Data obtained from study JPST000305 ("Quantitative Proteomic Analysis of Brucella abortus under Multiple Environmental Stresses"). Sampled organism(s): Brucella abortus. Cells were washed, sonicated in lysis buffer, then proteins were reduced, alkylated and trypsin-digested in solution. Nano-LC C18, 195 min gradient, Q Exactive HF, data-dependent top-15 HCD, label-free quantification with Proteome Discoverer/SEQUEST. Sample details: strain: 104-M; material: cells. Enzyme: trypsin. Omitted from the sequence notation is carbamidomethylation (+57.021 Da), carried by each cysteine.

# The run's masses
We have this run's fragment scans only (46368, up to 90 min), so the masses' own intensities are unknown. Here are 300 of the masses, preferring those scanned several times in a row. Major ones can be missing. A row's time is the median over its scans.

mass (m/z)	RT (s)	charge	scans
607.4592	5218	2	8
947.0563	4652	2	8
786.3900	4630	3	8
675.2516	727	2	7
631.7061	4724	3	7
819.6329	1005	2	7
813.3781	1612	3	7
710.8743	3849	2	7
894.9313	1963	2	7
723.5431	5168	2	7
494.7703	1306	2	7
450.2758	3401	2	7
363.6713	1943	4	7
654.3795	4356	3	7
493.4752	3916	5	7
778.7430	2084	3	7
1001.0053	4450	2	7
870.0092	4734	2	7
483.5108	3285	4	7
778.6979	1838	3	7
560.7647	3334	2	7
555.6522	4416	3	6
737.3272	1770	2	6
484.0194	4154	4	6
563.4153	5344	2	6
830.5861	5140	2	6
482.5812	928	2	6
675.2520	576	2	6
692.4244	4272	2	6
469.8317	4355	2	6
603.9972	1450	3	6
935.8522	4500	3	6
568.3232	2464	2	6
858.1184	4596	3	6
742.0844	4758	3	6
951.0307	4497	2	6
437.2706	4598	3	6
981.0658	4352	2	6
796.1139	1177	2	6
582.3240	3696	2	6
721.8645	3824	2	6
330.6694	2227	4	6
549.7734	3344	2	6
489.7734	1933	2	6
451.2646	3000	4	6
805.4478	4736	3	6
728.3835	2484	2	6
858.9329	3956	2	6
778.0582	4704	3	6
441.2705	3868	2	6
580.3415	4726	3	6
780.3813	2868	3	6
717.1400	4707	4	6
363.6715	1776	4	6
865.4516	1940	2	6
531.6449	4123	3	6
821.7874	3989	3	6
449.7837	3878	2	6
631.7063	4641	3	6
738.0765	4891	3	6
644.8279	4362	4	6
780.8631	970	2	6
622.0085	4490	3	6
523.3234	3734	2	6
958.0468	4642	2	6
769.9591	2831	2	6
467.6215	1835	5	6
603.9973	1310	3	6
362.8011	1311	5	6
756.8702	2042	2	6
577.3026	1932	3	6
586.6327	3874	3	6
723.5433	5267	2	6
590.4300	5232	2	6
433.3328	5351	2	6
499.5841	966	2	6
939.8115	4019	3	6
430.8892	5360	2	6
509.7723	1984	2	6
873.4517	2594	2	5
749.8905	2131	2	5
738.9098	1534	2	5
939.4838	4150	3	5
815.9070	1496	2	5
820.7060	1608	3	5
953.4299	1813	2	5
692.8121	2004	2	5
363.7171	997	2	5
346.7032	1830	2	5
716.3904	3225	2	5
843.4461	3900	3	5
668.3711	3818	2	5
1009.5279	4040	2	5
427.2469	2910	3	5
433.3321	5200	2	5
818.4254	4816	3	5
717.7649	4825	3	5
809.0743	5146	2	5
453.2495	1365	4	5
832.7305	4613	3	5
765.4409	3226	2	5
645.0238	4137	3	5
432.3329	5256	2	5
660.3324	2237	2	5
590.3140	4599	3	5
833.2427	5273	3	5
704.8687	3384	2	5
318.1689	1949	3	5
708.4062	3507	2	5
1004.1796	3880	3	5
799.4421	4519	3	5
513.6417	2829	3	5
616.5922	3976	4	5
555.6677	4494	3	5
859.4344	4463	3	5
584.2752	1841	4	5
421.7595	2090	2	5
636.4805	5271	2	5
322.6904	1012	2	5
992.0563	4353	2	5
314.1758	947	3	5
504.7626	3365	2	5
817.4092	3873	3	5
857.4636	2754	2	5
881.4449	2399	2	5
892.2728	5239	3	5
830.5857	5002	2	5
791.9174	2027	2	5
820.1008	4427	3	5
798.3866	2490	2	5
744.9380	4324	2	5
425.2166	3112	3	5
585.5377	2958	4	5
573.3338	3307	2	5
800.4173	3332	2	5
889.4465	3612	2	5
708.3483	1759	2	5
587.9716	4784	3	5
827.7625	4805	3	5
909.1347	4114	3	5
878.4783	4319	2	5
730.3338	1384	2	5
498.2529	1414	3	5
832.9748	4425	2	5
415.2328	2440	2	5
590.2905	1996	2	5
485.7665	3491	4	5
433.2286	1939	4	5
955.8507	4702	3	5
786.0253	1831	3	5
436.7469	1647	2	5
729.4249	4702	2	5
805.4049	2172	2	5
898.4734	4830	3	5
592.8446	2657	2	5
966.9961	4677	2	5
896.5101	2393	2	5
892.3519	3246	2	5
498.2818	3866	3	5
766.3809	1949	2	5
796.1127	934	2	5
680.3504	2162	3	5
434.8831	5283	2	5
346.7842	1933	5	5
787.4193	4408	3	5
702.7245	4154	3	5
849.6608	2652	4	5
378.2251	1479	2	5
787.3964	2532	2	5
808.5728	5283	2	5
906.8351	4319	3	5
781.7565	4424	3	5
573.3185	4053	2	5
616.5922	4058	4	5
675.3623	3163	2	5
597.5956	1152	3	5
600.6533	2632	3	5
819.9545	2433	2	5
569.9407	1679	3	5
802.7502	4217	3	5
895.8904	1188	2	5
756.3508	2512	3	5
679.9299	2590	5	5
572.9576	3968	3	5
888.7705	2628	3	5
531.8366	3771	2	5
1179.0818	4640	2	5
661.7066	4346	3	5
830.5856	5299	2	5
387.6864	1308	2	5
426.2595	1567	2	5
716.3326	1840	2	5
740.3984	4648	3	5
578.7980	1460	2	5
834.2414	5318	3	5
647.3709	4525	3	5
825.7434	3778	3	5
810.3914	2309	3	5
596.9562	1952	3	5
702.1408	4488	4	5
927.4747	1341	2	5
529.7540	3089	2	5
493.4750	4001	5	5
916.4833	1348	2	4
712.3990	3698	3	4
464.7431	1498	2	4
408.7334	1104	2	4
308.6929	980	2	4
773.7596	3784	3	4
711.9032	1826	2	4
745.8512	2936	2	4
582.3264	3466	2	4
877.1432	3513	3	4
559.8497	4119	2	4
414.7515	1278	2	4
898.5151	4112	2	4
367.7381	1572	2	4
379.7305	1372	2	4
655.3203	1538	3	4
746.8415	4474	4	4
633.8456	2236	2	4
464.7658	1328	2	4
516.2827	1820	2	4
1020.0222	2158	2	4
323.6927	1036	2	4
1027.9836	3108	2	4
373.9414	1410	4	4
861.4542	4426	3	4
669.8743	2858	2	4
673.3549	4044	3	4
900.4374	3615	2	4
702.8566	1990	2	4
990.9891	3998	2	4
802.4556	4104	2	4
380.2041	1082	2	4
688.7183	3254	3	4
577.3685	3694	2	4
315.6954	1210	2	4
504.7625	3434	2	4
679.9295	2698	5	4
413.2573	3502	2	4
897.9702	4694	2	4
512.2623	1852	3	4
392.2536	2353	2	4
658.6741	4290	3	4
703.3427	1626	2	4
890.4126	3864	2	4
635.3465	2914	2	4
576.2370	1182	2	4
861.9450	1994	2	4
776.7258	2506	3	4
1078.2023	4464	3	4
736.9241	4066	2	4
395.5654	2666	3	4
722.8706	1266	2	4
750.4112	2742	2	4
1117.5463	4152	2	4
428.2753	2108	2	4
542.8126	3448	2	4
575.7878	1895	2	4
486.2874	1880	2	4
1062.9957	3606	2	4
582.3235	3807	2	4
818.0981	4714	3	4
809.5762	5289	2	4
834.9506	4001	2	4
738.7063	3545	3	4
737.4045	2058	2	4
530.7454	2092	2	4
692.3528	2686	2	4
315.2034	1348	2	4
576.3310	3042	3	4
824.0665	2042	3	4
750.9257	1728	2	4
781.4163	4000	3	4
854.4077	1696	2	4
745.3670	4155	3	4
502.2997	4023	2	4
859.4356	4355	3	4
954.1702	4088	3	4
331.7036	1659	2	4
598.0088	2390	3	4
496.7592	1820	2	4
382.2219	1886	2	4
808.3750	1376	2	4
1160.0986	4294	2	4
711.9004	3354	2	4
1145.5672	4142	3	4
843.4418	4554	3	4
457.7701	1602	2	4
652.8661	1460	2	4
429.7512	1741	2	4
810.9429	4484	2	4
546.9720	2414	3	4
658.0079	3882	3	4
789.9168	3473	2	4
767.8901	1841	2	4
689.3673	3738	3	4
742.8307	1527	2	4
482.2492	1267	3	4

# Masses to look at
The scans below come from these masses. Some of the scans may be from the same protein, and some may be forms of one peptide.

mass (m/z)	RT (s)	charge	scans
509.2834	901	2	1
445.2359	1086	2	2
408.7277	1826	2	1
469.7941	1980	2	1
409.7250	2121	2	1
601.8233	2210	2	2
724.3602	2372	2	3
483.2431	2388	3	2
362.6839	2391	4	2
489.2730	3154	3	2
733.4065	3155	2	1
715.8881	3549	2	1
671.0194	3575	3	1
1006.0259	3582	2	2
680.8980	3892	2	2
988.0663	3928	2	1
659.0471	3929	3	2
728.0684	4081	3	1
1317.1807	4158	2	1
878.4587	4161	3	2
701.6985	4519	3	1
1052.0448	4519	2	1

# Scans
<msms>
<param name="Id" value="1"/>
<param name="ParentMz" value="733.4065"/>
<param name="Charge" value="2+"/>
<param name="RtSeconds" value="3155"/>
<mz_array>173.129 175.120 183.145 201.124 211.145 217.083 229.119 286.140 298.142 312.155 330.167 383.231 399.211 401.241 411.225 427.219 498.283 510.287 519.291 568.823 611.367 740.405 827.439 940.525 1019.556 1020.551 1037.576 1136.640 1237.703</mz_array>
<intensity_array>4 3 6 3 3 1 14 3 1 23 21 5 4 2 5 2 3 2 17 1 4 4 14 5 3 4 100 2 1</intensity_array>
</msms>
Peptide matches:
1) IDTVPLSEIVSHR [high]
From: Iron compound ABC transporter, periplasmic iron compound-binding protein, hypothetical (BruAb2_0530, Q578I6)
What each peak is: 175.120: y(1), 399.211: y(3), 498.283: y(4), 611.367: y(5), 740.405: y(6), 827.439: y(7), 940.525: y(8), 1037.576: y(9), 519.291: y(9)^2, 1136.640: y(10), 568.823: y(10)^2, 1237.703: y(11), 229.119: b(2), 330.167: b(3), 1019.556: y(9)-H2O, 1020.551: y(9)-NH3, 510.287: y(9)-H2O^2, 312.155: b(3)-H2O, 411.225: b(4)-H2O, 201.124: a(2), 211.145: int. PL, 217.083: int. DT, 427.219: int. PLSE

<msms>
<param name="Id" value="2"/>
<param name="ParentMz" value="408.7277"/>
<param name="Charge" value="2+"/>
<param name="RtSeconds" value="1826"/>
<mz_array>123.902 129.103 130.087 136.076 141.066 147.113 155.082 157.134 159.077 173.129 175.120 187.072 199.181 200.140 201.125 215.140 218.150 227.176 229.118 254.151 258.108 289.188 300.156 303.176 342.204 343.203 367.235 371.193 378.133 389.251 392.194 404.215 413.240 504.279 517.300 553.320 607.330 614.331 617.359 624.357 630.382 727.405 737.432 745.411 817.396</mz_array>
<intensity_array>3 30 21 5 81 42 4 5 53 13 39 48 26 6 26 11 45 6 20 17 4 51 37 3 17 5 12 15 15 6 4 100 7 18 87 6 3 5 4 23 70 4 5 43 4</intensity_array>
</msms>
Peptide matches:
1) ADLIDAAK [high]
From: Hypothetical CobW (BruAb1_1308, Q57CJ1)
What each peak is: 147.113: y(1), 218.150: y(2), 289.188: y(3), 404.215: y(4), 517.300: y(5), 630.382: y(6), 745.411: y(7), 187.072: b(2), 300.156: b(3), 413.240: b(4), 129.103: y(1)-H2O, 130.087: y(1)-NH3, 200.140: y(2)-H2O, 201.125: y(2)-NH3, 727.405: y(7)-H2O, 159.077: a(2), 199.181: int. LI-CO, 227.176: int. LI, 229.118: int. DL, 258.108: int. DAA, 342.204: int. DLI, 371.193: int. IDAA

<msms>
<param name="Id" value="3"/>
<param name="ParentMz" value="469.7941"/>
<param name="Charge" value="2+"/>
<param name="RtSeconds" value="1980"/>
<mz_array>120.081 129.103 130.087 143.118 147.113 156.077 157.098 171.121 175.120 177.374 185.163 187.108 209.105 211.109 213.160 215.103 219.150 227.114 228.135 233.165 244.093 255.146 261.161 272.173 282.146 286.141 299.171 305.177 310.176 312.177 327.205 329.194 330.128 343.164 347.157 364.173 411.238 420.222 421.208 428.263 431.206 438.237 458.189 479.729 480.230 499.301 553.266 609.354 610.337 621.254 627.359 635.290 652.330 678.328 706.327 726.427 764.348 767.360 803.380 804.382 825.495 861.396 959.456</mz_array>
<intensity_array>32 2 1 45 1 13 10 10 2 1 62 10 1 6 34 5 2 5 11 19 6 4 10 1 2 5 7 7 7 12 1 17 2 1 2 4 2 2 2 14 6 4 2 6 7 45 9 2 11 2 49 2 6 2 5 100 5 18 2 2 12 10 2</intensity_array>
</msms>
Peptide matches:
1) LVVQAVGPR [high]
From: Hypothetical CobW (BruAb1_1308, Q57CJ1)
What each peak is: 175.120: y(1), 272.173: y(2), 329.194: y(3), 428.263: y(4), 499.301: y(5), 627.359: y(6), 726.427: y(7), 825.495: y(8), 213.160: b(2), 255.146: y(2)-NH3, 411.238: y(4)-NH3, 610.337: y(6)-NH3, 185.163: a(2), 129.103: int. VG-CO, 157.098: int. VG, 228.135: int. VQ, 299.171: int. VQA, 327.205: int. VVQ

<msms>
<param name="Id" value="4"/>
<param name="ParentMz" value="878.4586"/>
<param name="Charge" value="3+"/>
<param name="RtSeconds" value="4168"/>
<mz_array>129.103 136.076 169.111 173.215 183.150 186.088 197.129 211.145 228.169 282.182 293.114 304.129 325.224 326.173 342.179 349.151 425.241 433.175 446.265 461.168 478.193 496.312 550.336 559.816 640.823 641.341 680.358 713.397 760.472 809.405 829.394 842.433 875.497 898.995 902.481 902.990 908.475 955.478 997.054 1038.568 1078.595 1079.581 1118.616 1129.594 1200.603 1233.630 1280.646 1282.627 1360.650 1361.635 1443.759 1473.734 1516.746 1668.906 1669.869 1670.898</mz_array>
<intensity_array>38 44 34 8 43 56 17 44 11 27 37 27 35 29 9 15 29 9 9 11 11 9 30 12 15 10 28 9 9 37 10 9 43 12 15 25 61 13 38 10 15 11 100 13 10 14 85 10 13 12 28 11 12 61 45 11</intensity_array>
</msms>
Peptide matches:
1) ANYEYPVKPGAPLDPIVESFGELK [high]
From: Iron compound ABC transporter, periplasmic iron compound-binding protein, hypothetical (BruAb2_0530, Q578I6)
What each peak is: 446.265: y(4), 680.358: y(6), 809.405: y(7), 908.475: y(8), 1118.616: y(10), 559.816: y(10)^2, 1233.630: y(11), 1443.759: y(13), 1668.906: y(16), 898.995: y(17)^2, 997.054: y(19)^2, 1078.595: y(20)^2, 186.088: b(2), 349.151: b(3), 478.193: b(4), 129.103: y(1)-H2O, 713.397: y(13)-H2O^2, 461.168: b(4)-NH3, 183.150: int. PL-CO, 197.129: int. PV, 211.145: int. PL, 228.169: int. VK, 282.182: int. APL, 293.114: int. YE, 325.224: int. PVK, 326.173: int. PLD, 425.241: int. DPIV, 550.336: int. PVKPGA, 136.076: imm. Y

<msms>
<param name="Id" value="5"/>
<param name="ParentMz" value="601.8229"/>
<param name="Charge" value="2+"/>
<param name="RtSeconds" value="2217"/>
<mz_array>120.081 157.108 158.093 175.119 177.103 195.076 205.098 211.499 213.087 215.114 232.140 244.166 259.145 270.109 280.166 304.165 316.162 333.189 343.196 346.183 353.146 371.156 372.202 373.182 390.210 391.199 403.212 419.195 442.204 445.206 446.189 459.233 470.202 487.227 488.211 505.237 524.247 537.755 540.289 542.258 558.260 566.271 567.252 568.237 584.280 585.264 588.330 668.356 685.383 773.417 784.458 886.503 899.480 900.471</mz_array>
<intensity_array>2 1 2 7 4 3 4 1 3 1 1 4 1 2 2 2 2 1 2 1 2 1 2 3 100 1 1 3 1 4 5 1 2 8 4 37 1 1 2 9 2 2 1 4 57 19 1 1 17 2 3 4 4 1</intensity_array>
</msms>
Peptide matches:
1) GFVDVPGKPMR [high]
From: Hypothetical CobW (BruAb1_1308, Q57CJ1)
What each peak is: 175.119: y(1), 403.212: y(3), 588.330: y(5), 685.383: y(6), 343.196: y(6)^2, 784.458: y(7), 899.480: y(8), 205.098: b(2), 304.165: b(3), 419.195: b(4), 157.108: y(1)-H2O, 158.093: y(1)-NH3, 668.356: y(6)-NH3, 177.103: a(2), 391.199: a(4), 120.081: imm. F

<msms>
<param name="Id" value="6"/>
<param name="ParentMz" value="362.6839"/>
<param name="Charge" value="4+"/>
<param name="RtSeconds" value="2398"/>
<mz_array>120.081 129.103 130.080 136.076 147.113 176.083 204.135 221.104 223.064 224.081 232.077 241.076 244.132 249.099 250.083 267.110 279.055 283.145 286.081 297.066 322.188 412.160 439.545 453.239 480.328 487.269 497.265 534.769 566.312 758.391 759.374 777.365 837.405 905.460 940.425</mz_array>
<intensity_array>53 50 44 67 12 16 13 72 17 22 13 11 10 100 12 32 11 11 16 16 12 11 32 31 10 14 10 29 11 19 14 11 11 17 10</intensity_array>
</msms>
Peptide matches:
1) IEHYFDRPWGK [high]
From: Hypothetical CobW (BruAb1_1308, Q57CJ1)
What each peak is: 147.113: y(1), 204.135: y(2), 487.269: y(4), 322.188: y(5)^2, 758.391: y(6), 905.460: y(7), 453.239: y(7)^2, 534.769: y(8)^2, 129.103: y(1)-H2O, 497.265: int. RPWG, 120.081: imm. F, 136.076: imm. Y

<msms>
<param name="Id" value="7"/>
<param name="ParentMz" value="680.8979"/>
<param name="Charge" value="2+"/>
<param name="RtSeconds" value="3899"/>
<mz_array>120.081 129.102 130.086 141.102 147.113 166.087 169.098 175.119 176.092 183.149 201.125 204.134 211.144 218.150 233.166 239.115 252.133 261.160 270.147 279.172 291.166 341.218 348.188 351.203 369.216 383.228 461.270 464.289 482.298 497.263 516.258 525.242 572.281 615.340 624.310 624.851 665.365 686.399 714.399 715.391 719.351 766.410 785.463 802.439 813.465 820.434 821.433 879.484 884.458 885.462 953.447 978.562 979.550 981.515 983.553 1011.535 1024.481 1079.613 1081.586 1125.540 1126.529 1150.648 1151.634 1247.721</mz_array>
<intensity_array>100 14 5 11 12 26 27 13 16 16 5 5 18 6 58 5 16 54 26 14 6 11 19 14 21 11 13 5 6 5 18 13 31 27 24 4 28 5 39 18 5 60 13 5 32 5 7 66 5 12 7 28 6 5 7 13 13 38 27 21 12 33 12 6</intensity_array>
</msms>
Peptide matches:
1) IPATVITGFLGSGK [high]
From: Hypothetical CobW (BruAb1_1308, Q57CJ1)
What each peak is: 147.113: y(1), 204.134: y(2), 291.166: y(3), 348.188: y(4), 461.270: y(5), 665.365: y(7), 766.410: y(8), 879.484: y(9), 978.562: y(10), 1079.613: y(11), 1150.648: y(12), 211.144: b(2), 383.228: b(4), 482.298: b(5), 129.102: y(1)-H2O, 130.086: y(1)-NH3, 615.340: y(13)-H2O^2, 464.289: b(5)-H2O, 183.149: a(2), 141.102: int. PA-CO, 169.098: int. PA, 201.125: int. TV, 233.166: int. FL-CO, 252.133: int. PAT-H2O, 261.160: int. FL, 270.147: int. PAT, 369.216: int. PATV, 120.081: imm. F

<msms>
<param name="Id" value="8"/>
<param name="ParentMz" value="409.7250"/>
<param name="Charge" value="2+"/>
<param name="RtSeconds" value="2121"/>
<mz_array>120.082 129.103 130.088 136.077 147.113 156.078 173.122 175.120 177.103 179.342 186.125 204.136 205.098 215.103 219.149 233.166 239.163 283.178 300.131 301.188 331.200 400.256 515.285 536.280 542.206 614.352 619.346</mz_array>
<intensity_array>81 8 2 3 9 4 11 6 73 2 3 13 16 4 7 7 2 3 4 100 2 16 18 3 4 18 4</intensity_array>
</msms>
Compared with scan 5, the neutral mass is about 384.20 Da lighter. Shared peaks include that scan's b(2). Shifted by that mass: that scan's y(5) to 204.136 (y(2) here), y(6) to 301.188 (y(3) here), y(7) to 400.256 (y(4) here), y(8) to 515.285 (y(5) here).
Peptide matches:
1) GFVDVPGK [high]
From: Hypothetical CobW (BruAb1_1308, Q57CJ1)
What each peak is: 147.113: y(1), 204.136: y(2), 301.188: y(3), 400.256: y(4), 515.285: y(5), 614.352: y(6), 205.098: b(2), 129.103: y(1)-H2O, 130.088: y(1)-NH3, 186.125: y(2)-H2O, 283.178: y(3)-H2O, 177.103: a(2), 215.103: int. VD, 120.082: imm. F

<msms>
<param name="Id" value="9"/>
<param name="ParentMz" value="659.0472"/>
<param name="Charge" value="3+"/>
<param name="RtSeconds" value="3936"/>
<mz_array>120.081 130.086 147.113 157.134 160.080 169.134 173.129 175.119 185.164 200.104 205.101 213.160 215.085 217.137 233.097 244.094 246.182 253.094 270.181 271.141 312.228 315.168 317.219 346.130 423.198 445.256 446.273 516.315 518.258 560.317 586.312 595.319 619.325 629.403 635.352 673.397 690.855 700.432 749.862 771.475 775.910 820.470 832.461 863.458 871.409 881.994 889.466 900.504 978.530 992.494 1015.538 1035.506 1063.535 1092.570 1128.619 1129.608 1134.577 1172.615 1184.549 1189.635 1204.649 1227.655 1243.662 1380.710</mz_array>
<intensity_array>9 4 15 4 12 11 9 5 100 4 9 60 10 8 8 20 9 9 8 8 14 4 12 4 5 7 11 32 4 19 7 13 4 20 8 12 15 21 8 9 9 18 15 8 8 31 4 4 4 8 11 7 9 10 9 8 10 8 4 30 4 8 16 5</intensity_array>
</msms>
Peptide matches:
1) LVVIGLHDIDEAAIAQAVK [high]
From: Hypothetical CobW (BruAb1_1308, Q57CJ1)
What each peak is: 147.113: y(1), 246.182: y(2), 317.219: y(3), 516.315: y(5), 629.403: y(6), 700.432: y(7), 771.475: y(8), 900.504: y(9), 1015.538: y(10), 1128.619: y(11), 1243.662: y(12), 1380.710: y(13), 690.855: y(13)^2, 775.910: y(15)^2, 832.461: y(16)^2, 881.994: y(17)^2, 213.160: b(2), 312.228: b(3), 1204.649: b(11), 130.086: y(1)-NH3, 185.164: a(2), 200.104: int. AQ, 253.094: int. HD, 270.181: int. VIG, 271.141: int. AQA, 423.198: int. GLHD
Probably co-isolated: GGEVFTPVPNGTFLNGITR, charge 3, m/z 659.35; its peaks: 175.119: y(1), 244.094: b(3), 446.273: y(4), 560.317: y(5), 673.397: y(6), 820.470: y(7), 1189.635: y(11)

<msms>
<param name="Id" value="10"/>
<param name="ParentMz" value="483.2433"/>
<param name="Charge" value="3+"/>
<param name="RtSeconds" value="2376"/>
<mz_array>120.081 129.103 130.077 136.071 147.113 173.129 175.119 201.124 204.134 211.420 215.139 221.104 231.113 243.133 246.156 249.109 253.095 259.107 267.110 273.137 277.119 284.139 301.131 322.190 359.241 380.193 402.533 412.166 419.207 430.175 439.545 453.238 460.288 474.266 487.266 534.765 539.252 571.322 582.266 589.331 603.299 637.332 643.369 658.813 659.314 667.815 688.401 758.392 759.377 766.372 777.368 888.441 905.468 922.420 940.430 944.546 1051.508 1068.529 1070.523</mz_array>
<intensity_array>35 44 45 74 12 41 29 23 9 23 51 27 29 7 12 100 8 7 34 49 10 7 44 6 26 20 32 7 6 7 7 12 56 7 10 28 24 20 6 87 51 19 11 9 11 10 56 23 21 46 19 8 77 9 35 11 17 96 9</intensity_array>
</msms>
Same neutral mass as scan 6, at another charge and at about the same time. Recurring here: scan 6's y(1), y(2), y(4), y(5)^2, y(6), y(7), y(7)^2 and y(8)^2.
Peptide matches:
1) IEHYFDRPWGK [high]
From: Hypothetical CobW (BruAb1_1308, Q57CJ1)
What each peak is: 147.113: y(1), 204.134: y(2), 487.266: y(4), 643.369: y(5), 322.190: y(5)^2, 758.392: y(6), 905.468: y(7), 453.238: y(7)^2, 1068.529: y(8), 534.765: y(8)^2, 603.299: y(9)^2, 402.533: y(9)^3, 667.815: y(10)^2, 243.133: b(2), 380.193: b(3), 129.103: y(1)-H2O, 888.441: y(7)-NH3, 1051.508: y(8)-NH3, 658.813: y(10)-H2O^2, 659.314: y(10)-NH3^2, 215.139: a(2), 419.207: int. FDR, 430.175: int. EHY, 582.266: int. YFDR, 120.081: imm. F
Probably co-isolated: EFVETLAR, charge 2, m/z 482.76; its peaks: 175.119: y(1), 246.156: y(2), 277.119: b(2), 359.241: y(3), 460.288: y(4), 589.331: y(5), 688.401: y(6)

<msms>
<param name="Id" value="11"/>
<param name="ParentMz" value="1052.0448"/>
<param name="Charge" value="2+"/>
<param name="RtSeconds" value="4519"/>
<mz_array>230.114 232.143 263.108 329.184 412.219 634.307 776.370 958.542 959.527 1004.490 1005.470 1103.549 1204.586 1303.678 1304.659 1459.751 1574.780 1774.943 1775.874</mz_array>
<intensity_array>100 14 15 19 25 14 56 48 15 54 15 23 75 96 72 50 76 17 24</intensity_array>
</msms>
Peptide matches:
1) TQVTVDGVVTVIDAAAMAEGR [high]
From: Hypothetical CobW (BruAb1_1308, Q57CJ1)
What each peak is: 232.143: y(2), 634.307: y(6), 776.370: y(8), 1004.490: y(10), 1103.549: y(11), 1204.586: y(12), 1303.678: y(13), 1459.751: y(15), 1574.780: y(16), 230.114: b(2), 329.184: b(3), 412.219: b(4)-H2O

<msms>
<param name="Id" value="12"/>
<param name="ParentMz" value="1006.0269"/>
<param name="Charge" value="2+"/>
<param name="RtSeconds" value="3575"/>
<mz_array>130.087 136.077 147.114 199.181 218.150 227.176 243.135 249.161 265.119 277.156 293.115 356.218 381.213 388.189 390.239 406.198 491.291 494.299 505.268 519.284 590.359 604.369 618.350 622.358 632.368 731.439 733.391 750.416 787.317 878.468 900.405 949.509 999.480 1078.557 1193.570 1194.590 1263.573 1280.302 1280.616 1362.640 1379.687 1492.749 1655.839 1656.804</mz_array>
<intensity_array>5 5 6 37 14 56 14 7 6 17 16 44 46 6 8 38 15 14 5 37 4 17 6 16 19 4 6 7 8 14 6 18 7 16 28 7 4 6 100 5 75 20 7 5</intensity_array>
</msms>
Peptide matches:
1) LLEYLVSDEAQQQIYAK [high]
From: Iron compound ABC transporter, periplasmic iron compound-binding protein, hypothetical (BruAb2_0530, Q578I6)
What each peak is: 147.114: y(1), 218.150: y(2), 381.213: y(3), 494.299: y(4), 622.358: y(5), 750.416: y(6), 878.468: y(7), 949.509: y(8), 1078.557: y(9), 1193.570: y(10), 1280.616: y(11), 1379.687: y(12), 1655.839: y(14), 227.176: b(2), 356.218: b(3), 519.284: b(4), 632.368: b(5), 731.439: b(6), 130.087: y(1)-NH3, 733.391: y(6)-NH3, 1263.573: y(11)-NH3, 1362.640: y(12)-NH3, 199.181: a(2), 491.291: a(4), 604.369: a(5), 243.135: int. LE, 249.161: int. YL-CO, 265.119: int. EY-CO, 277.156: int. YL, 293.115: int. EY, 388.189: int. LEY-H2O, 406.198: int. LEY, 505.268: int. EYLV, 136.077: imm. Y

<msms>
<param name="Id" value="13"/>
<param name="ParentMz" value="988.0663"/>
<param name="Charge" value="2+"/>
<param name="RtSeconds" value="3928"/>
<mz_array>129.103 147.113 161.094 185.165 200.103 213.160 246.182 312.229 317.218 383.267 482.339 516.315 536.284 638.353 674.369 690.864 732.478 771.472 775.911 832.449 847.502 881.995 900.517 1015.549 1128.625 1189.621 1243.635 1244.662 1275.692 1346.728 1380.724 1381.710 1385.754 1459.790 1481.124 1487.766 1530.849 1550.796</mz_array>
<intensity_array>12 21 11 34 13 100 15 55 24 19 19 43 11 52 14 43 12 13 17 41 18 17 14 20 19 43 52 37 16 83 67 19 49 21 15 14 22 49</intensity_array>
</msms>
The same neutral mass as scan 9, at another charge and at about the same time. The peaks in common include scan 9's y(10), y(11), y(12), y(13), y(13)^2, y(15)^2, y(16)^2 and y(17)^2.
Peptide matches:
1) LVVIGLHDIDEAAIAQAVK [high]
From: Hypothetical CobW (BruAb1_1308, Q57CJ1)
What each peak is: 147.113: y(1), 246.182: y(2), 317.218: y(3), 516.315: y(5), 771.472: y(8), 900.517: y(9), 1015.549: y(10), 1128.625: y(11), 1243.635: y(12), 1380.724: y(13), 690.864: y(13)^2, 1550.796: y(15), 775.911: y(15)^2, 832.449: y(16)^2, 881.995: y(17)^2, 213.160: b(2), 312.229: b(3), 482.339: b(5), 732.478: b(7), 847.502: b(8), 1275.692: b(12), 638.353: b(12)^2, 1346.728: b(13), 1530.849: b(15), 129.103: y(1)-H2O, 185.165: a(2), 200.103: int. AQ, 383.267: int. VIGL

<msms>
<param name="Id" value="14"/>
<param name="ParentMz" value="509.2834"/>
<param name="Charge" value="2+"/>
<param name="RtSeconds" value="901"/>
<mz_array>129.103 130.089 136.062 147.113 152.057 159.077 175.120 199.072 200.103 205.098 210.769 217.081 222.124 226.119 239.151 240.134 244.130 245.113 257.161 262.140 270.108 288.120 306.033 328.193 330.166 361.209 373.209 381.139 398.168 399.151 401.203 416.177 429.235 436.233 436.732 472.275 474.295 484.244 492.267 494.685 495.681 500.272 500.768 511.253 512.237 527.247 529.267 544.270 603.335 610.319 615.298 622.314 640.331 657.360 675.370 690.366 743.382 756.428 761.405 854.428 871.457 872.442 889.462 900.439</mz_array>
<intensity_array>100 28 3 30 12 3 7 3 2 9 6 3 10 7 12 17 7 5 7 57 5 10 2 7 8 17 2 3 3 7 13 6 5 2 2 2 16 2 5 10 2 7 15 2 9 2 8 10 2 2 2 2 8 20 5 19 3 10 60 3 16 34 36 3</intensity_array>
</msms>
Peptide matches:
1) KQASELVDK [high]
From: Iron compound ABC transporter, periplasmic iron compound-binding protein, hypothetical (BruAb2_0530, Q578I6)
What each peak is: 147.113: y(1), 262.140: y(2), 361.209: y(3), 474.295: y(4), 603.335: y(5), 690.366: y(6), 761.405: y(7), 889.462: y(8), 257.161: b(2), 328.193: b(3), 544.270: b(5), 657.360: b(6), 756.428: b(7), 871.457: b(8), 436.233: b(8)^2, 129.103: y(1)-H2O, 130.089: y(1)-NH3, 244.130: y(2)-H2O, 245.113: y(2)-NH3, 743.382: y(7)-H2O, 872.442: y(8)-NH3, 239.151: b(2)-H2O, 240.134: b(2)-NH3, 527.247: b(5)-NH3, 640.331: b(6)-NH3, 854.428: b(8)-NH3, 500.272: p-H2O^2, 500.768: p-NH3^2, 159.077: int. AS, 199.072: int. SE-H2O, 200.103: int. QA, 217.081: int. SE, 270.108: int. ASE-H2O, 288.120: int. ASE, 330.166: int. SEL, 401.203: int. ASEL, 416.177: int. QASE, 429.235: int. SELV

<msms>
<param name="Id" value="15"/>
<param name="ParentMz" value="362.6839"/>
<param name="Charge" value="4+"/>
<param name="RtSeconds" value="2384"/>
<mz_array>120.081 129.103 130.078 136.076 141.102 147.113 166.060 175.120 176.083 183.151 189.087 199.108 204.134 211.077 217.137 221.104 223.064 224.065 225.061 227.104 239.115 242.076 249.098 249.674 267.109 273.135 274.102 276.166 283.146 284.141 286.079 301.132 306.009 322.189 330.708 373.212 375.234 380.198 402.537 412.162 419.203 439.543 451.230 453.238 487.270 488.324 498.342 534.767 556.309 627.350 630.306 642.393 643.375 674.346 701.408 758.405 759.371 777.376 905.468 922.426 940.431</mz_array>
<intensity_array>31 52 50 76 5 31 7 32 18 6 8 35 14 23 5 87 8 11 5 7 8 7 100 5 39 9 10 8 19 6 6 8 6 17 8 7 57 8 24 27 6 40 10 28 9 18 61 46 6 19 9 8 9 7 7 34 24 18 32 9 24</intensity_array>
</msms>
Same precursor as scan 6 and at about the same time. Recurring here: scan 6's y(1), y(2), y(4), y(5)^2, y(6), y(7), y(7)^2 and y(8)^2.
Peptide matches:
1) IEHYFDRPWGK [high]
From: Hypothetical CobW (BruAb1_1308, Q57CJ1)
What each peak is: 147.113: y(1), 204.134: y(2), 487.270: y(4), 643.375: y(5), 322.189: y(5)^2, 758.405: y(6), 905.468: y(7), 453.238: y(7)^2, 534.767: y(8)^2, 402.537: y(9)^3, 380.198: b(3), 129.103: y(1)-H2O, 419.203: int. FDR, 120.081: imm. F, 136.076: imm. Y

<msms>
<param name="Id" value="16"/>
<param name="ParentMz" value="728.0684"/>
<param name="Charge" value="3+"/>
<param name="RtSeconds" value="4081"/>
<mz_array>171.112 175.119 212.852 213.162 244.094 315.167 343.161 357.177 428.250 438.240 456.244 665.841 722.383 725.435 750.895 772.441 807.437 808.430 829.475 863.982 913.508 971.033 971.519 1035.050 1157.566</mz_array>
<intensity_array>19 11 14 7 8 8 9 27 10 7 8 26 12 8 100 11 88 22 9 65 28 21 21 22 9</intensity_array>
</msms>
Peptide matches:
1) LGADVLLGLGVGTEDDIVNRR [high]
From: Hypothetical CobW (BruAb1_1308, Q57CJ1)
What each peak is: 175.119: y(1), 772.441: y(6), 665.841: y(12)^2, 722.383: y(13)^2, 750.895: y(14)^2, 807.437: y(15)^2, 863.982: y(16)^2, 913.508: y(17)^2, 971.033: y(18)^2, 1035.050: y(20)^2, 171.112: b(2), 357.177: b(4), 456.244: b(5), 1157.566: y(10)-NH3, 438.240: b(5)-H2O, 428.250: a(5), 213.162: int. VL, 244.094: int. GAD, 315.167: int. GVGT, 343.161: int. GADV

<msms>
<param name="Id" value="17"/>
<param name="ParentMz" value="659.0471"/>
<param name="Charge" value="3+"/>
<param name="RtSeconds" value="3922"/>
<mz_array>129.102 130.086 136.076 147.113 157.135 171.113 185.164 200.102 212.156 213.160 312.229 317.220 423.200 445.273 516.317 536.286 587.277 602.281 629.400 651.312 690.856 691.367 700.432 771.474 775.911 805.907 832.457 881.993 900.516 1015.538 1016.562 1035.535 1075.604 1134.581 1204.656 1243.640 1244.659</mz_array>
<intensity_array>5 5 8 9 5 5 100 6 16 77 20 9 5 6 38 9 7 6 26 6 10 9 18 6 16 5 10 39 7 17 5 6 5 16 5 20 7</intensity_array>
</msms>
The same precursor as scan 9 and at about the same time. The peaks in common include scan 9's y(8), y(9), y(10), y(12), y(13)^2, y(15)^2, y(16)^2 and y(17)^2.
Peptide matches:
1) LVVIGLHDIDEAAIAQAVK [high]
From: Hypothetical CobW (BruAb1_1308, Q57CJ1)
What each peak is: 147.113: y(1), 317.220: y(3), 445.273: y(4), 516.317: y(5), 629.400: y(6), 700.432: y(7), 771.474: y(8), 900.516: y(9), 1015.538: y(10), 1243.640: y(12), 690.856: y(13)^2, 775.911: y(15)^2, 832.457: y(16)^2, 881.993: y(17)^2, 213.160: b(2), 312.229: b(3), 1075.604: b(10), 1204.656: b(11), 129.102: y(1)-H2O, 130.086: y(1)-NH3, 185.164: a(2), 171.113: int. IG, 200.102: int. AQ, 423.200: int. GLHD

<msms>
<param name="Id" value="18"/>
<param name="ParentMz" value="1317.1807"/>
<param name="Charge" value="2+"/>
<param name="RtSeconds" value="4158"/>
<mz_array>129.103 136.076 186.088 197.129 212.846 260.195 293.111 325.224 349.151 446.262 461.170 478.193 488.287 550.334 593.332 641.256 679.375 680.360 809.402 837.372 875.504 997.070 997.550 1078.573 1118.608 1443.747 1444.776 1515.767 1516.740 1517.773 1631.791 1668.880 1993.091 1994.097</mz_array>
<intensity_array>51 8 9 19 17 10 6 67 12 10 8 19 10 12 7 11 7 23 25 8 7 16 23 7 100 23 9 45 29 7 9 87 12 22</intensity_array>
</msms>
Same neutral mass as scan 4, in a different charge state and at about the same time. Recurring here: that scan's y(4), y(6), y(7), y(10), y(13), y(16), y(19)^2 and y(20)^2.
Peptide matches:
1) ANYEYPVKPGAPLDPIVESFGELK [high]
From: Iron compound ABC transporter, periplasmic iron compound-binding protein, hypothetical (BruAb2_0530, Q578I6)
What each peak is: 260.195: y(2), 446.262: y(4), 593.332: y(5), 680.360: y(6), 809.402: y(7), 1118.608: y(10), 1443.747: y(13), 1668.880: y(16), 1993.091: y(19), 997.070: y(19)^2, 1078.573: y(20)^2, 186.088: b(2), 349.151: b(3), 478.193: b(4), 641.256: b(5), 837.372: b(7), 1515.767: b(14), 129.103: y(1)-H2O, 461.170: b(4)-NH3, 197.129: int. PV, 293.111: int. YE, 325.224: int. PVK, 488.287: int. YPVK, 550.334: int. PVKPGA, 136.076: imm. Y, 1994.097: y(19) M+1

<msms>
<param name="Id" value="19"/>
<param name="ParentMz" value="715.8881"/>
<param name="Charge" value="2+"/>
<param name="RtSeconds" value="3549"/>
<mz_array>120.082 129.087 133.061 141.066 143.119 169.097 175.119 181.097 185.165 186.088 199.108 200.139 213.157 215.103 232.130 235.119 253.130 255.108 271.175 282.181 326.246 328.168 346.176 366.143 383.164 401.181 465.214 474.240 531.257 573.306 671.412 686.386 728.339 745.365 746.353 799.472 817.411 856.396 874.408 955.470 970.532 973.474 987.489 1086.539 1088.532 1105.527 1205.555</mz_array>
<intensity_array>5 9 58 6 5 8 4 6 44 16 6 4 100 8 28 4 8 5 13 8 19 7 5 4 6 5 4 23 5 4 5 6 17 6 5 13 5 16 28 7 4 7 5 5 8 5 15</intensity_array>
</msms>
Peptide matches:
1) VLLPTFQGGGTQVN [high]
From: Iron compound ABC transporter, periplasmic iron compound-binding protein, hypothetical (BruAb2_0530, Q578I6)
What each peak is: 133.061: y(1), 232.130: y(2), 1105.527: y(11), 213.157: b(2), 326.246: b(3), 671.412: b(6), 799.472: b(7), 970.532: b(10), 215.103: y(2)-NH3, 185.165: a(2), 181.097: int. PT-H2O, 186.088: int. QG, 199.108: int. PT, 328.168: int. PTF-H2O, 346.176: int. PTF, 531.257: int. PTFQG, 120.082: imm. F

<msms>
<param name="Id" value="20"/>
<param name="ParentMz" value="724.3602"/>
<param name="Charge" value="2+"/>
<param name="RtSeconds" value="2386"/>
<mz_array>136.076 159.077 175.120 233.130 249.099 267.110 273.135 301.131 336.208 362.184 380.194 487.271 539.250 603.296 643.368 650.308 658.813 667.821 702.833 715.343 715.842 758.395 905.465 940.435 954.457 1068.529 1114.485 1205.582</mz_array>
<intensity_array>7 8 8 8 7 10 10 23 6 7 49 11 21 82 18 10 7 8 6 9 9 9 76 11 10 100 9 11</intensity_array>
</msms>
The same neutral mass as scan 6, at another charge and at about the same time. Recurring here: that scan's y(4), y(6) and y(7).
Peptide matches:
1) IEHYFDRPWGK [high]
From: Hypothetical CobW (BruAb1_1308, Q57CJ1)
What each peak is: 487.271: y(4), 643.368: y(5), 758.395: y(6), 905.465: y(7), 1068.529: y(8), 1205.582: y(9), 603.296: y(9)^2, 667.821: y(10)^2, 380.194: b(3), 658.813: y(10)-H2O^2, 362.184: b(3)-H2O, 715.842: p-NH3^2, 249.099: int. EH-H2O, 267.110: int. EH, 273.135: int. HY-CO, 301.131: int. HY, 136.076: imm. Y

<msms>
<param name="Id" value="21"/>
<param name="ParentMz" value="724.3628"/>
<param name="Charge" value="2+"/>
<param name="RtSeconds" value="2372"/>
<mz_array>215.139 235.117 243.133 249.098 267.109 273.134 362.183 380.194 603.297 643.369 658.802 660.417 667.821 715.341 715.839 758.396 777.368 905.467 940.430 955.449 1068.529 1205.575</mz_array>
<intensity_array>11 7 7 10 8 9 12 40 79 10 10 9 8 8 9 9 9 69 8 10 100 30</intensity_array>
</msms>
The same neutral mass as scan 10, at another charge and at about the same time. Shared peaks include that scan's b(2), b(3), y(5), y(6), y(7), y(8), y(9)^2 and y(10)^2.
Peptide matches:
1) IEHYFDRPWGK [high]
From: Hypothetical CobW (BruAb1_1308, Q57CJ1)
What each peak is: 643.369: y(5), 758.396: y(6), 905.467: y(7), 1068.529: y(8), 603.297: y(9)^2, 667.821: y(10)^2, 243.133: b(2), 380.194: b(3), 362.183: b(3)-H2O, 215.139: a(2), 249.098: int. EH-H2O, 267.109: int. EH

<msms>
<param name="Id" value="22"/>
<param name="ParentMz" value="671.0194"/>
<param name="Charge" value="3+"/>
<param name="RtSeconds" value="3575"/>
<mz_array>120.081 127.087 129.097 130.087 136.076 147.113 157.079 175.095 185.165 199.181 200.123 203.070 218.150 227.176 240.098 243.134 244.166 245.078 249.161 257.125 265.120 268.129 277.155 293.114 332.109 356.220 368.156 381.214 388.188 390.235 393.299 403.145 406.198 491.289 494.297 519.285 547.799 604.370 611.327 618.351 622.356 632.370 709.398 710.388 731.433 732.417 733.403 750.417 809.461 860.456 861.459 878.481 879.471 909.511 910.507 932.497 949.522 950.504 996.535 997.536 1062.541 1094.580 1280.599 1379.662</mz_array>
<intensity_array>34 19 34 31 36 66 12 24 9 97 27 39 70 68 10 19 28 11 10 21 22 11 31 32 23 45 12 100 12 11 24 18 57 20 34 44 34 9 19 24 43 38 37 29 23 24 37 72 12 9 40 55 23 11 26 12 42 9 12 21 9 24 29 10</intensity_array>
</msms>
The same neutral mass as scan 12, at another charge and at about the same time. The peaks in common include that scan's y(3), y(4), y(5), y(6), y(7), y(8), y(11) and y(12).
Peptide matches:
1) LLEYLVSDEAQQQIYAK [high]
From: Iron compound ABC transporter, periplasmic iron compound-binding protein, hypothetical (BruAb2_0530, Q578I6)
What each peak is: 147.113: y(1), 218.150: y(2), 381.214: y(3), 494.297: y(4), 622.356: y(5), 750.417: y(6), 878.481: y(7), 949.522: y(8), 1280.599: y(11), 1379.662: y(12), 227.176: b(2), 356.220: b(3), 519.285: b(4), 632.370: b(5), 731.433: b(6), 1062.541: b(9), 130.087: y(1)-NH3, 861.459: y(7)-NH3, 932.497: y(8)-NH3, 199.181: a(2), 491.289: a(4), 604.370: a(5), 243.134: int. LE, 245.078: int. DE, 249.161: int. YL-CO, 257.125: int. QQ, 265.120: int. EY-CO, 277.155: int. YL, 293.114: int. EY, 332.109: int. SDE, 388.188: int. LEY-H2O, 403.145: int. SDEA, 406.198: int. LEY, 136.076: imm. Y

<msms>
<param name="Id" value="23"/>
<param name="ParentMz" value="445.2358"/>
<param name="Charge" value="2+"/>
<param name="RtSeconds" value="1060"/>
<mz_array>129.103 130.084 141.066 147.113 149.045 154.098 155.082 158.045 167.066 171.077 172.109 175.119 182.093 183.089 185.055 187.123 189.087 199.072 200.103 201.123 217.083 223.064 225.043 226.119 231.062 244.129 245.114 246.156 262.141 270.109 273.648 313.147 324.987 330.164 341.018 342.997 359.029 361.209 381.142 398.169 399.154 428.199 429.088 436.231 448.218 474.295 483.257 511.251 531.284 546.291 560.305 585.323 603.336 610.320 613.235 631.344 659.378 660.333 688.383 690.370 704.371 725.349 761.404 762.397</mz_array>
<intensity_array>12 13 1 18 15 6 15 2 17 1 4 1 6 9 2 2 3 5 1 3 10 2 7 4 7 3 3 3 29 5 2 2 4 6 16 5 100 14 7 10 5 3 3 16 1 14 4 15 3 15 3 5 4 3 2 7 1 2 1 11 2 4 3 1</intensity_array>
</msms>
Against scan 14, the neutral mass is about 128.10 Da lighter. Shared peaks include that scan's y(1), y(2), y(3), y(4), y(5), y(6) and y(7). Moved by the same mass: that scan's b(3) to 200.103 (b(2) here).
Peptide matches:
1) QASELVDK [high]
From: Iron compound ABC transporter, periplasmic iron compound-binding protein, hypothetical (BruAb2_0530, Q578I6)
What each peak is: 147.113: y(1), 262.141: y(2), 361.209: y(3), 474.295: y(4), 603.336: y(5), 690.370: y(6), 761.404: y(7), 200.103: b(2), 129.103: y(1)-H2O, 244.129: y(2)-H2O, 245.114: y(2)-NH3, 585.323: y(5)-H2O, 182.093: b(2)-H2O, 270.109: b(3)-NH3, 398.169: b(4)-H2O, 399.154: b(4)-NH3, 511.251: b(5)-H2O, 610.320: b(6)-H2O, 725.349: b(7)-H2O, 172.109: a(2), 436.231: p-H2O^2

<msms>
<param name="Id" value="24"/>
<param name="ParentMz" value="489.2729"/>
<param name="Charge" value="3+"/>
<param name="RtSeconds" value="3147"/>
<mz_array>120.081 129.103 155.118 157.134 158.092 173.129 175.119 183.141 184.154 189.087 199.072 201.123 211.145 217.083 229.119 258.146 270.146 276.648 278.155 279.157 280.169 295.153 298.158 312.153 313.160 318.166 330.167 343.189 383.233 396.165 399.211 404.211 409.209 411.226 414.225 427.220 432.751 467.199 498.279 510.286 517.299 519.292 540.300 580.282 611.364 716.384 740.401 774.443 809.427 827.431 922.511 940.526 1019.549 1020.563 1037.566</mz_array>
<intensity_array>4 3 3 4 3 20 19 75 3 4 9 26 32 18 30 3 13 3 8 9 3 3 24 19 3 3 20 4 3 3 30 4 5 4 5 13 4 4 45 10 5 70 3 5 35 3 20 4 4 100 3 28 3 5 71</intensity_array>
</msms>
Same neutral mass as scan 1, in a different charge state and at about the same time. Shared peaks include that scan's y(1), y(3), y(4), y(5), y(6), y(7), y(8) and y(9)^2.
Peptide matches:
1) IDTVPLSEIVSHR [high]
From: Iron compound ABC transporter, periplasmic iron compound-binding protein, hypothetical (BruAb2_0530, Q578I6)
What each peak is: 175.119: y(1), 399.211: y(3), 498.279: y(4), 611.364: y(5), 740.401: y(6), 827.431: y(7), 414.225: y(7)^2, 940.526: y(8), 519.292: y(9)^2, 229.119: b(2), 330.167: b(3), 158.092: y(1)-NH3, 295.153: y(2)-NH3, 809.427: y(7)-H2O, 922.511: y(8)-H2O, 510.286: y(9)-H2O^2, 312.153: b(3)-H2O, 411.226: b(4)-H2O, 201.123: a(2), 189.087: int. DT-CO, 199.072: int. DT-H2O, 211.145: int. PL, 217.083: int. DT, 427.220: int. PLSE, 540.300: int. PLSEI
Probably co-isolated: GSHNAILSGILAADK, charge 3, m/z 489.60; its peaks: 396.165: b(4), 467.199: b(5), 517.299: y(5), 580.282: b(6), 774.443: y(8)

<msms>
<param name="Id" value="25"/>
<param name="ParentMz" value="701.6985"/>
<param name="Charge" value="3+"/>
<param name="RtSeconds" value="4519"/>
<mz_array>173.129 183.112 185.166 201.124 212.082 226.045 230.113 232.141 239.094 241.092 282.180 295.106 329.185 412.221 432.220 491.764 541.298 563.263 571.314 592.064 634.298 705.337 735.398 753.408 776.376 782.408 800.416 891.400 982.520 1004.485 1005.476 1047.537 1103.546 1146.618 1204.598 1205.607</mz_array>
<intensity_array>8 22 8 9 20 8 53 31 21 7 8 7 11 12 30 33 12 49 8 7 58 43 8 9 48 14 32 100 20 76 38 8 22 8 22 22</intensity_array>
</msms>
Same neutral mass as scan 11, at another charge and at about the same time. Shared peaks include that scan's b(2), b(3), y(2), y(6), y(8), y(10), y(11) and y(12).
Peptide matches:
1) TQVTVDGVVTVIDAAAMAEGR [high]
From: Hypothetical CobW (BruAb1_1308, Q57CJ1)
What each peak is: 232.141: y(2), 432.220: y(4), 563.263: y(5), 634.298: y(6), 705.337: y(7), 776.376: y(8), 891.400: y(9), 1004.485: y(10), 1103.546: y(11), 1204.598: y(12), 230.113: b(2), 329.185: b(3), 800.416: b(8), 412.221: b(4)-H2O, 782.408: b(8)-H2O, 982.520: b(10)-H2O, 173.129: int. VT-CO, 183.112: int. VT-H2O, 201.124: int. VT, 1205.607: y(12) M+1

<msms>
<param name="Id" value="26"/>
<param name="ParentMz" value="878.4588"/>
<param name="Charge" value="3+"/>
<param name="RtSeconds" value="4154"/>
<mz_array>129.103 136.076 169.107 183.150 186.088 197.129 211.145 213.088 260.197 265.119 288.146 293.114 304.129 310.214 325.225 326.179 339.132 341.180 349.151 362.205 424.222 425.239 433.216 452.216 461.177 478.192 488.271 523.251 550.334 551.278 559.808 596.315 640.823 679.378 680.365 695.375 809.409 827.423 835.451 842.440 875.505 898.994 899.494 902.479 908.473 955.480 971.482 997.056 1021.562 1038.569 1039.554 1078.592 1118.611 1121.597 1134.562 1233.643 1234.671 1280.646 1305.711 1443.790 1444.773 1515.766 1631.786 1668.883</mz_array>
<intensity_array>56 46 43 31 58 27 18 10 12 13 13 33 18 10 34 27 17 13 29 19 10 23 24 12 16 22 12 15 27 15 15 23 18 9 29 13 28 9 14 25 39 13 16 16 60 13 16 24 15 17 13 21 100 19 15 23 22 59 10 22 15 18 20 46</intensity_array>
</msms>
Same precursor as scan 4 and at about the same time. The peaks in common include that scan's y(10), y(10)^2, y(11), y(13), y(16), y(17)^2, y(19)^2 and y(20)^2.
Peptide matches:
1) ANYEYPVKPGAPLDPIVESFGELK [high]
From: Iron compound ABC transporter, periplasmic iron compound-binding protein, hypothetical (BruAb2_0530, Q578I6)
What each peak is: 260.197: y(2), 680.365: y(6), 809.409: y(7), 908.473: y(8), 1021.562: y(9), 1118.611: y(10), 559.808: y(10)^2, 1233.643: y(11), 1443.790: y(13), 1668.883: y(16), 898.994: y(17)^2, 997.056: y(19)^2, 1078.592: y(20)^2, 186.088: b(2), 349.151: b(3), 478.192: b(4), 1515.766: b(14), 129.103: y(1)-H2O, 523.251: b(9)-NH3^2, 551.278: b(10)-H2O^2, 183.150: int. PL-CO, 197.129: int. PV, 211.145: int. PL, 213.088: int. DP, 265.119: int. YE-CO, 293.114: int. YE, 310.214: int. PIV, 325.225: int. PVK, 425.239: int. DPIV, 550.334: int. PVKPGA, 136.076: imm. Y, 899.494: y(17)^2 M+1
Probably co-isolated: ETGVGPWFKPVTAEYEFVYAGTGK, charge 3, m/z 878.44; its peaks: 362.205: y(4), 695.375: y(7), 842.440: y(8), 971.482: y(9)

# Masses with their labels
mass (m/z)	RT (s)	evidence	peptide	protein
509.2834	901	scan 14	KQASELVDK	Iron compound ABC transporter, periplasmic iron compound-binding protein, hypothetical (Q578I6)
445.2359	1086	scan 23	QASELVDK	Iron compound ABC transporter, periplasmic iron compound-binding protein, hypothetical (Q578I6)
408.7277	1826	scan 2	ADLIDAAK	Hypothetical CobW (Q57CJ1)
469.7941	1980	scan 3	LVVQAVGPR	Hypothetical CobW (Q57CJ1)
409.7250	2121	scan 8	GFVDVPGK	Hypothetical CobW (Q57CJ1)
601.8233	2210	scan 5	GFVDVPGKPMR	Hypothetical CobW (Q57CJ1)
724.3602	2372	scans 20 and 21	IEHYFDRPWGK	Hypothetical CobW (Q57CJ1)
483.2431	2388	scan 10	IEHYFDRPWGK	Hypothetical CobW (Q57CJ1)
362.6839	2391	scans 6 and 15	IEHYFDRPWGK	Hypothetical CobW (Q57CJ1)
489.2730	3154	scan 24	IDTVPLSEIVSHR	Iron compound ABC transporter, periplasmic iron compound-binding protein, hypothetical (Q578I6)
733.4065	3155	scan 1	IDTVPLSEIVSHR	Iron compound ABC transporter, periplasmic iron compound-binding protein, hypothetical (Q578I6)
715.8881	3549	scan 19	VLLPTFQGGGTQVN	Iron compound ABC transporter, periplasmic iron compound-binding protein, hypothetical (Q578I6)
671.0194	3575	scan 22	LLEYLVSDEAQQQIYAK	Iron compound ABC transporter, periplasmic iron compound-binding protein, hypothetical (Q578I6)
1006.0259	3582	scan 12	LLEYLVSDEAQQQIYAK	Iron compound ABC transporter, periplasmic iron compound-binding protein, hypothetical (Q578I6)
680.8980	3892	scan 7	IPATVITGFLGSGK	Hypothetical CobW (Q57CJ1)
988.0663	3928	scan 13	LVVIGLHDIDEAAIAQAVK	Hypothetical CobW (Q57CJ1)
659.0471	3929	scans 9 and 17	LVVIGLHDIDEAAIAQAVK	Hypothetical CobW (Q57CJ1)
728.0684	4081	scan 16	LGADVLLGLGVGTEDDIVNRR	Hypothetical CobW (Q57CJ1)
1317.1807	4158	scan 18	ANYEYPVKPGAPLDPIVESFGELK	Iron compound ABC transporter, periplasmic iron compound-binding protein, hypothetical (Q578I6)
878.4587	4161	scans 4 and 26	ANYEYPVKPGAPLDPIVESFGELK	Iron compound ABC transporter, periplasmic iron compound-binding protein, hypothetical (Q578I6)
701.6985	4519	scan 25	TQVTVDGVVTVIDAAAMAEGR	Hypothetical CobW (Q57CJ1)
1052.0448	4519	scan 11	TQVTVDGVVTVIDAAAMAEGR	Hypothetical CobW (Q57CJ1)

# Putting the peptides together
- Scans 1, 4, 12, 14, 18, 19, 22, 23, 24 and 26: 6 peptides of Iron compound ABC transporter, periplasmic iron compound-binding protein, hypothetical (BruAb2_0530, Q578I6). These scans cover residues 240-253 and 272-334 of its 339 residues.
- Scans 2, 3, 5, 6, 7, 8, 9, 10, 11, 13, 15, 16, 17, 20, 21 and 25: 9 peptides of Hypothetical CobW (BruAb1_1308, Q57CJ1). These scans cover residues 6-19, 122-142, 185-192, 218-238, 290-320 and 328-346 of its 349 residues.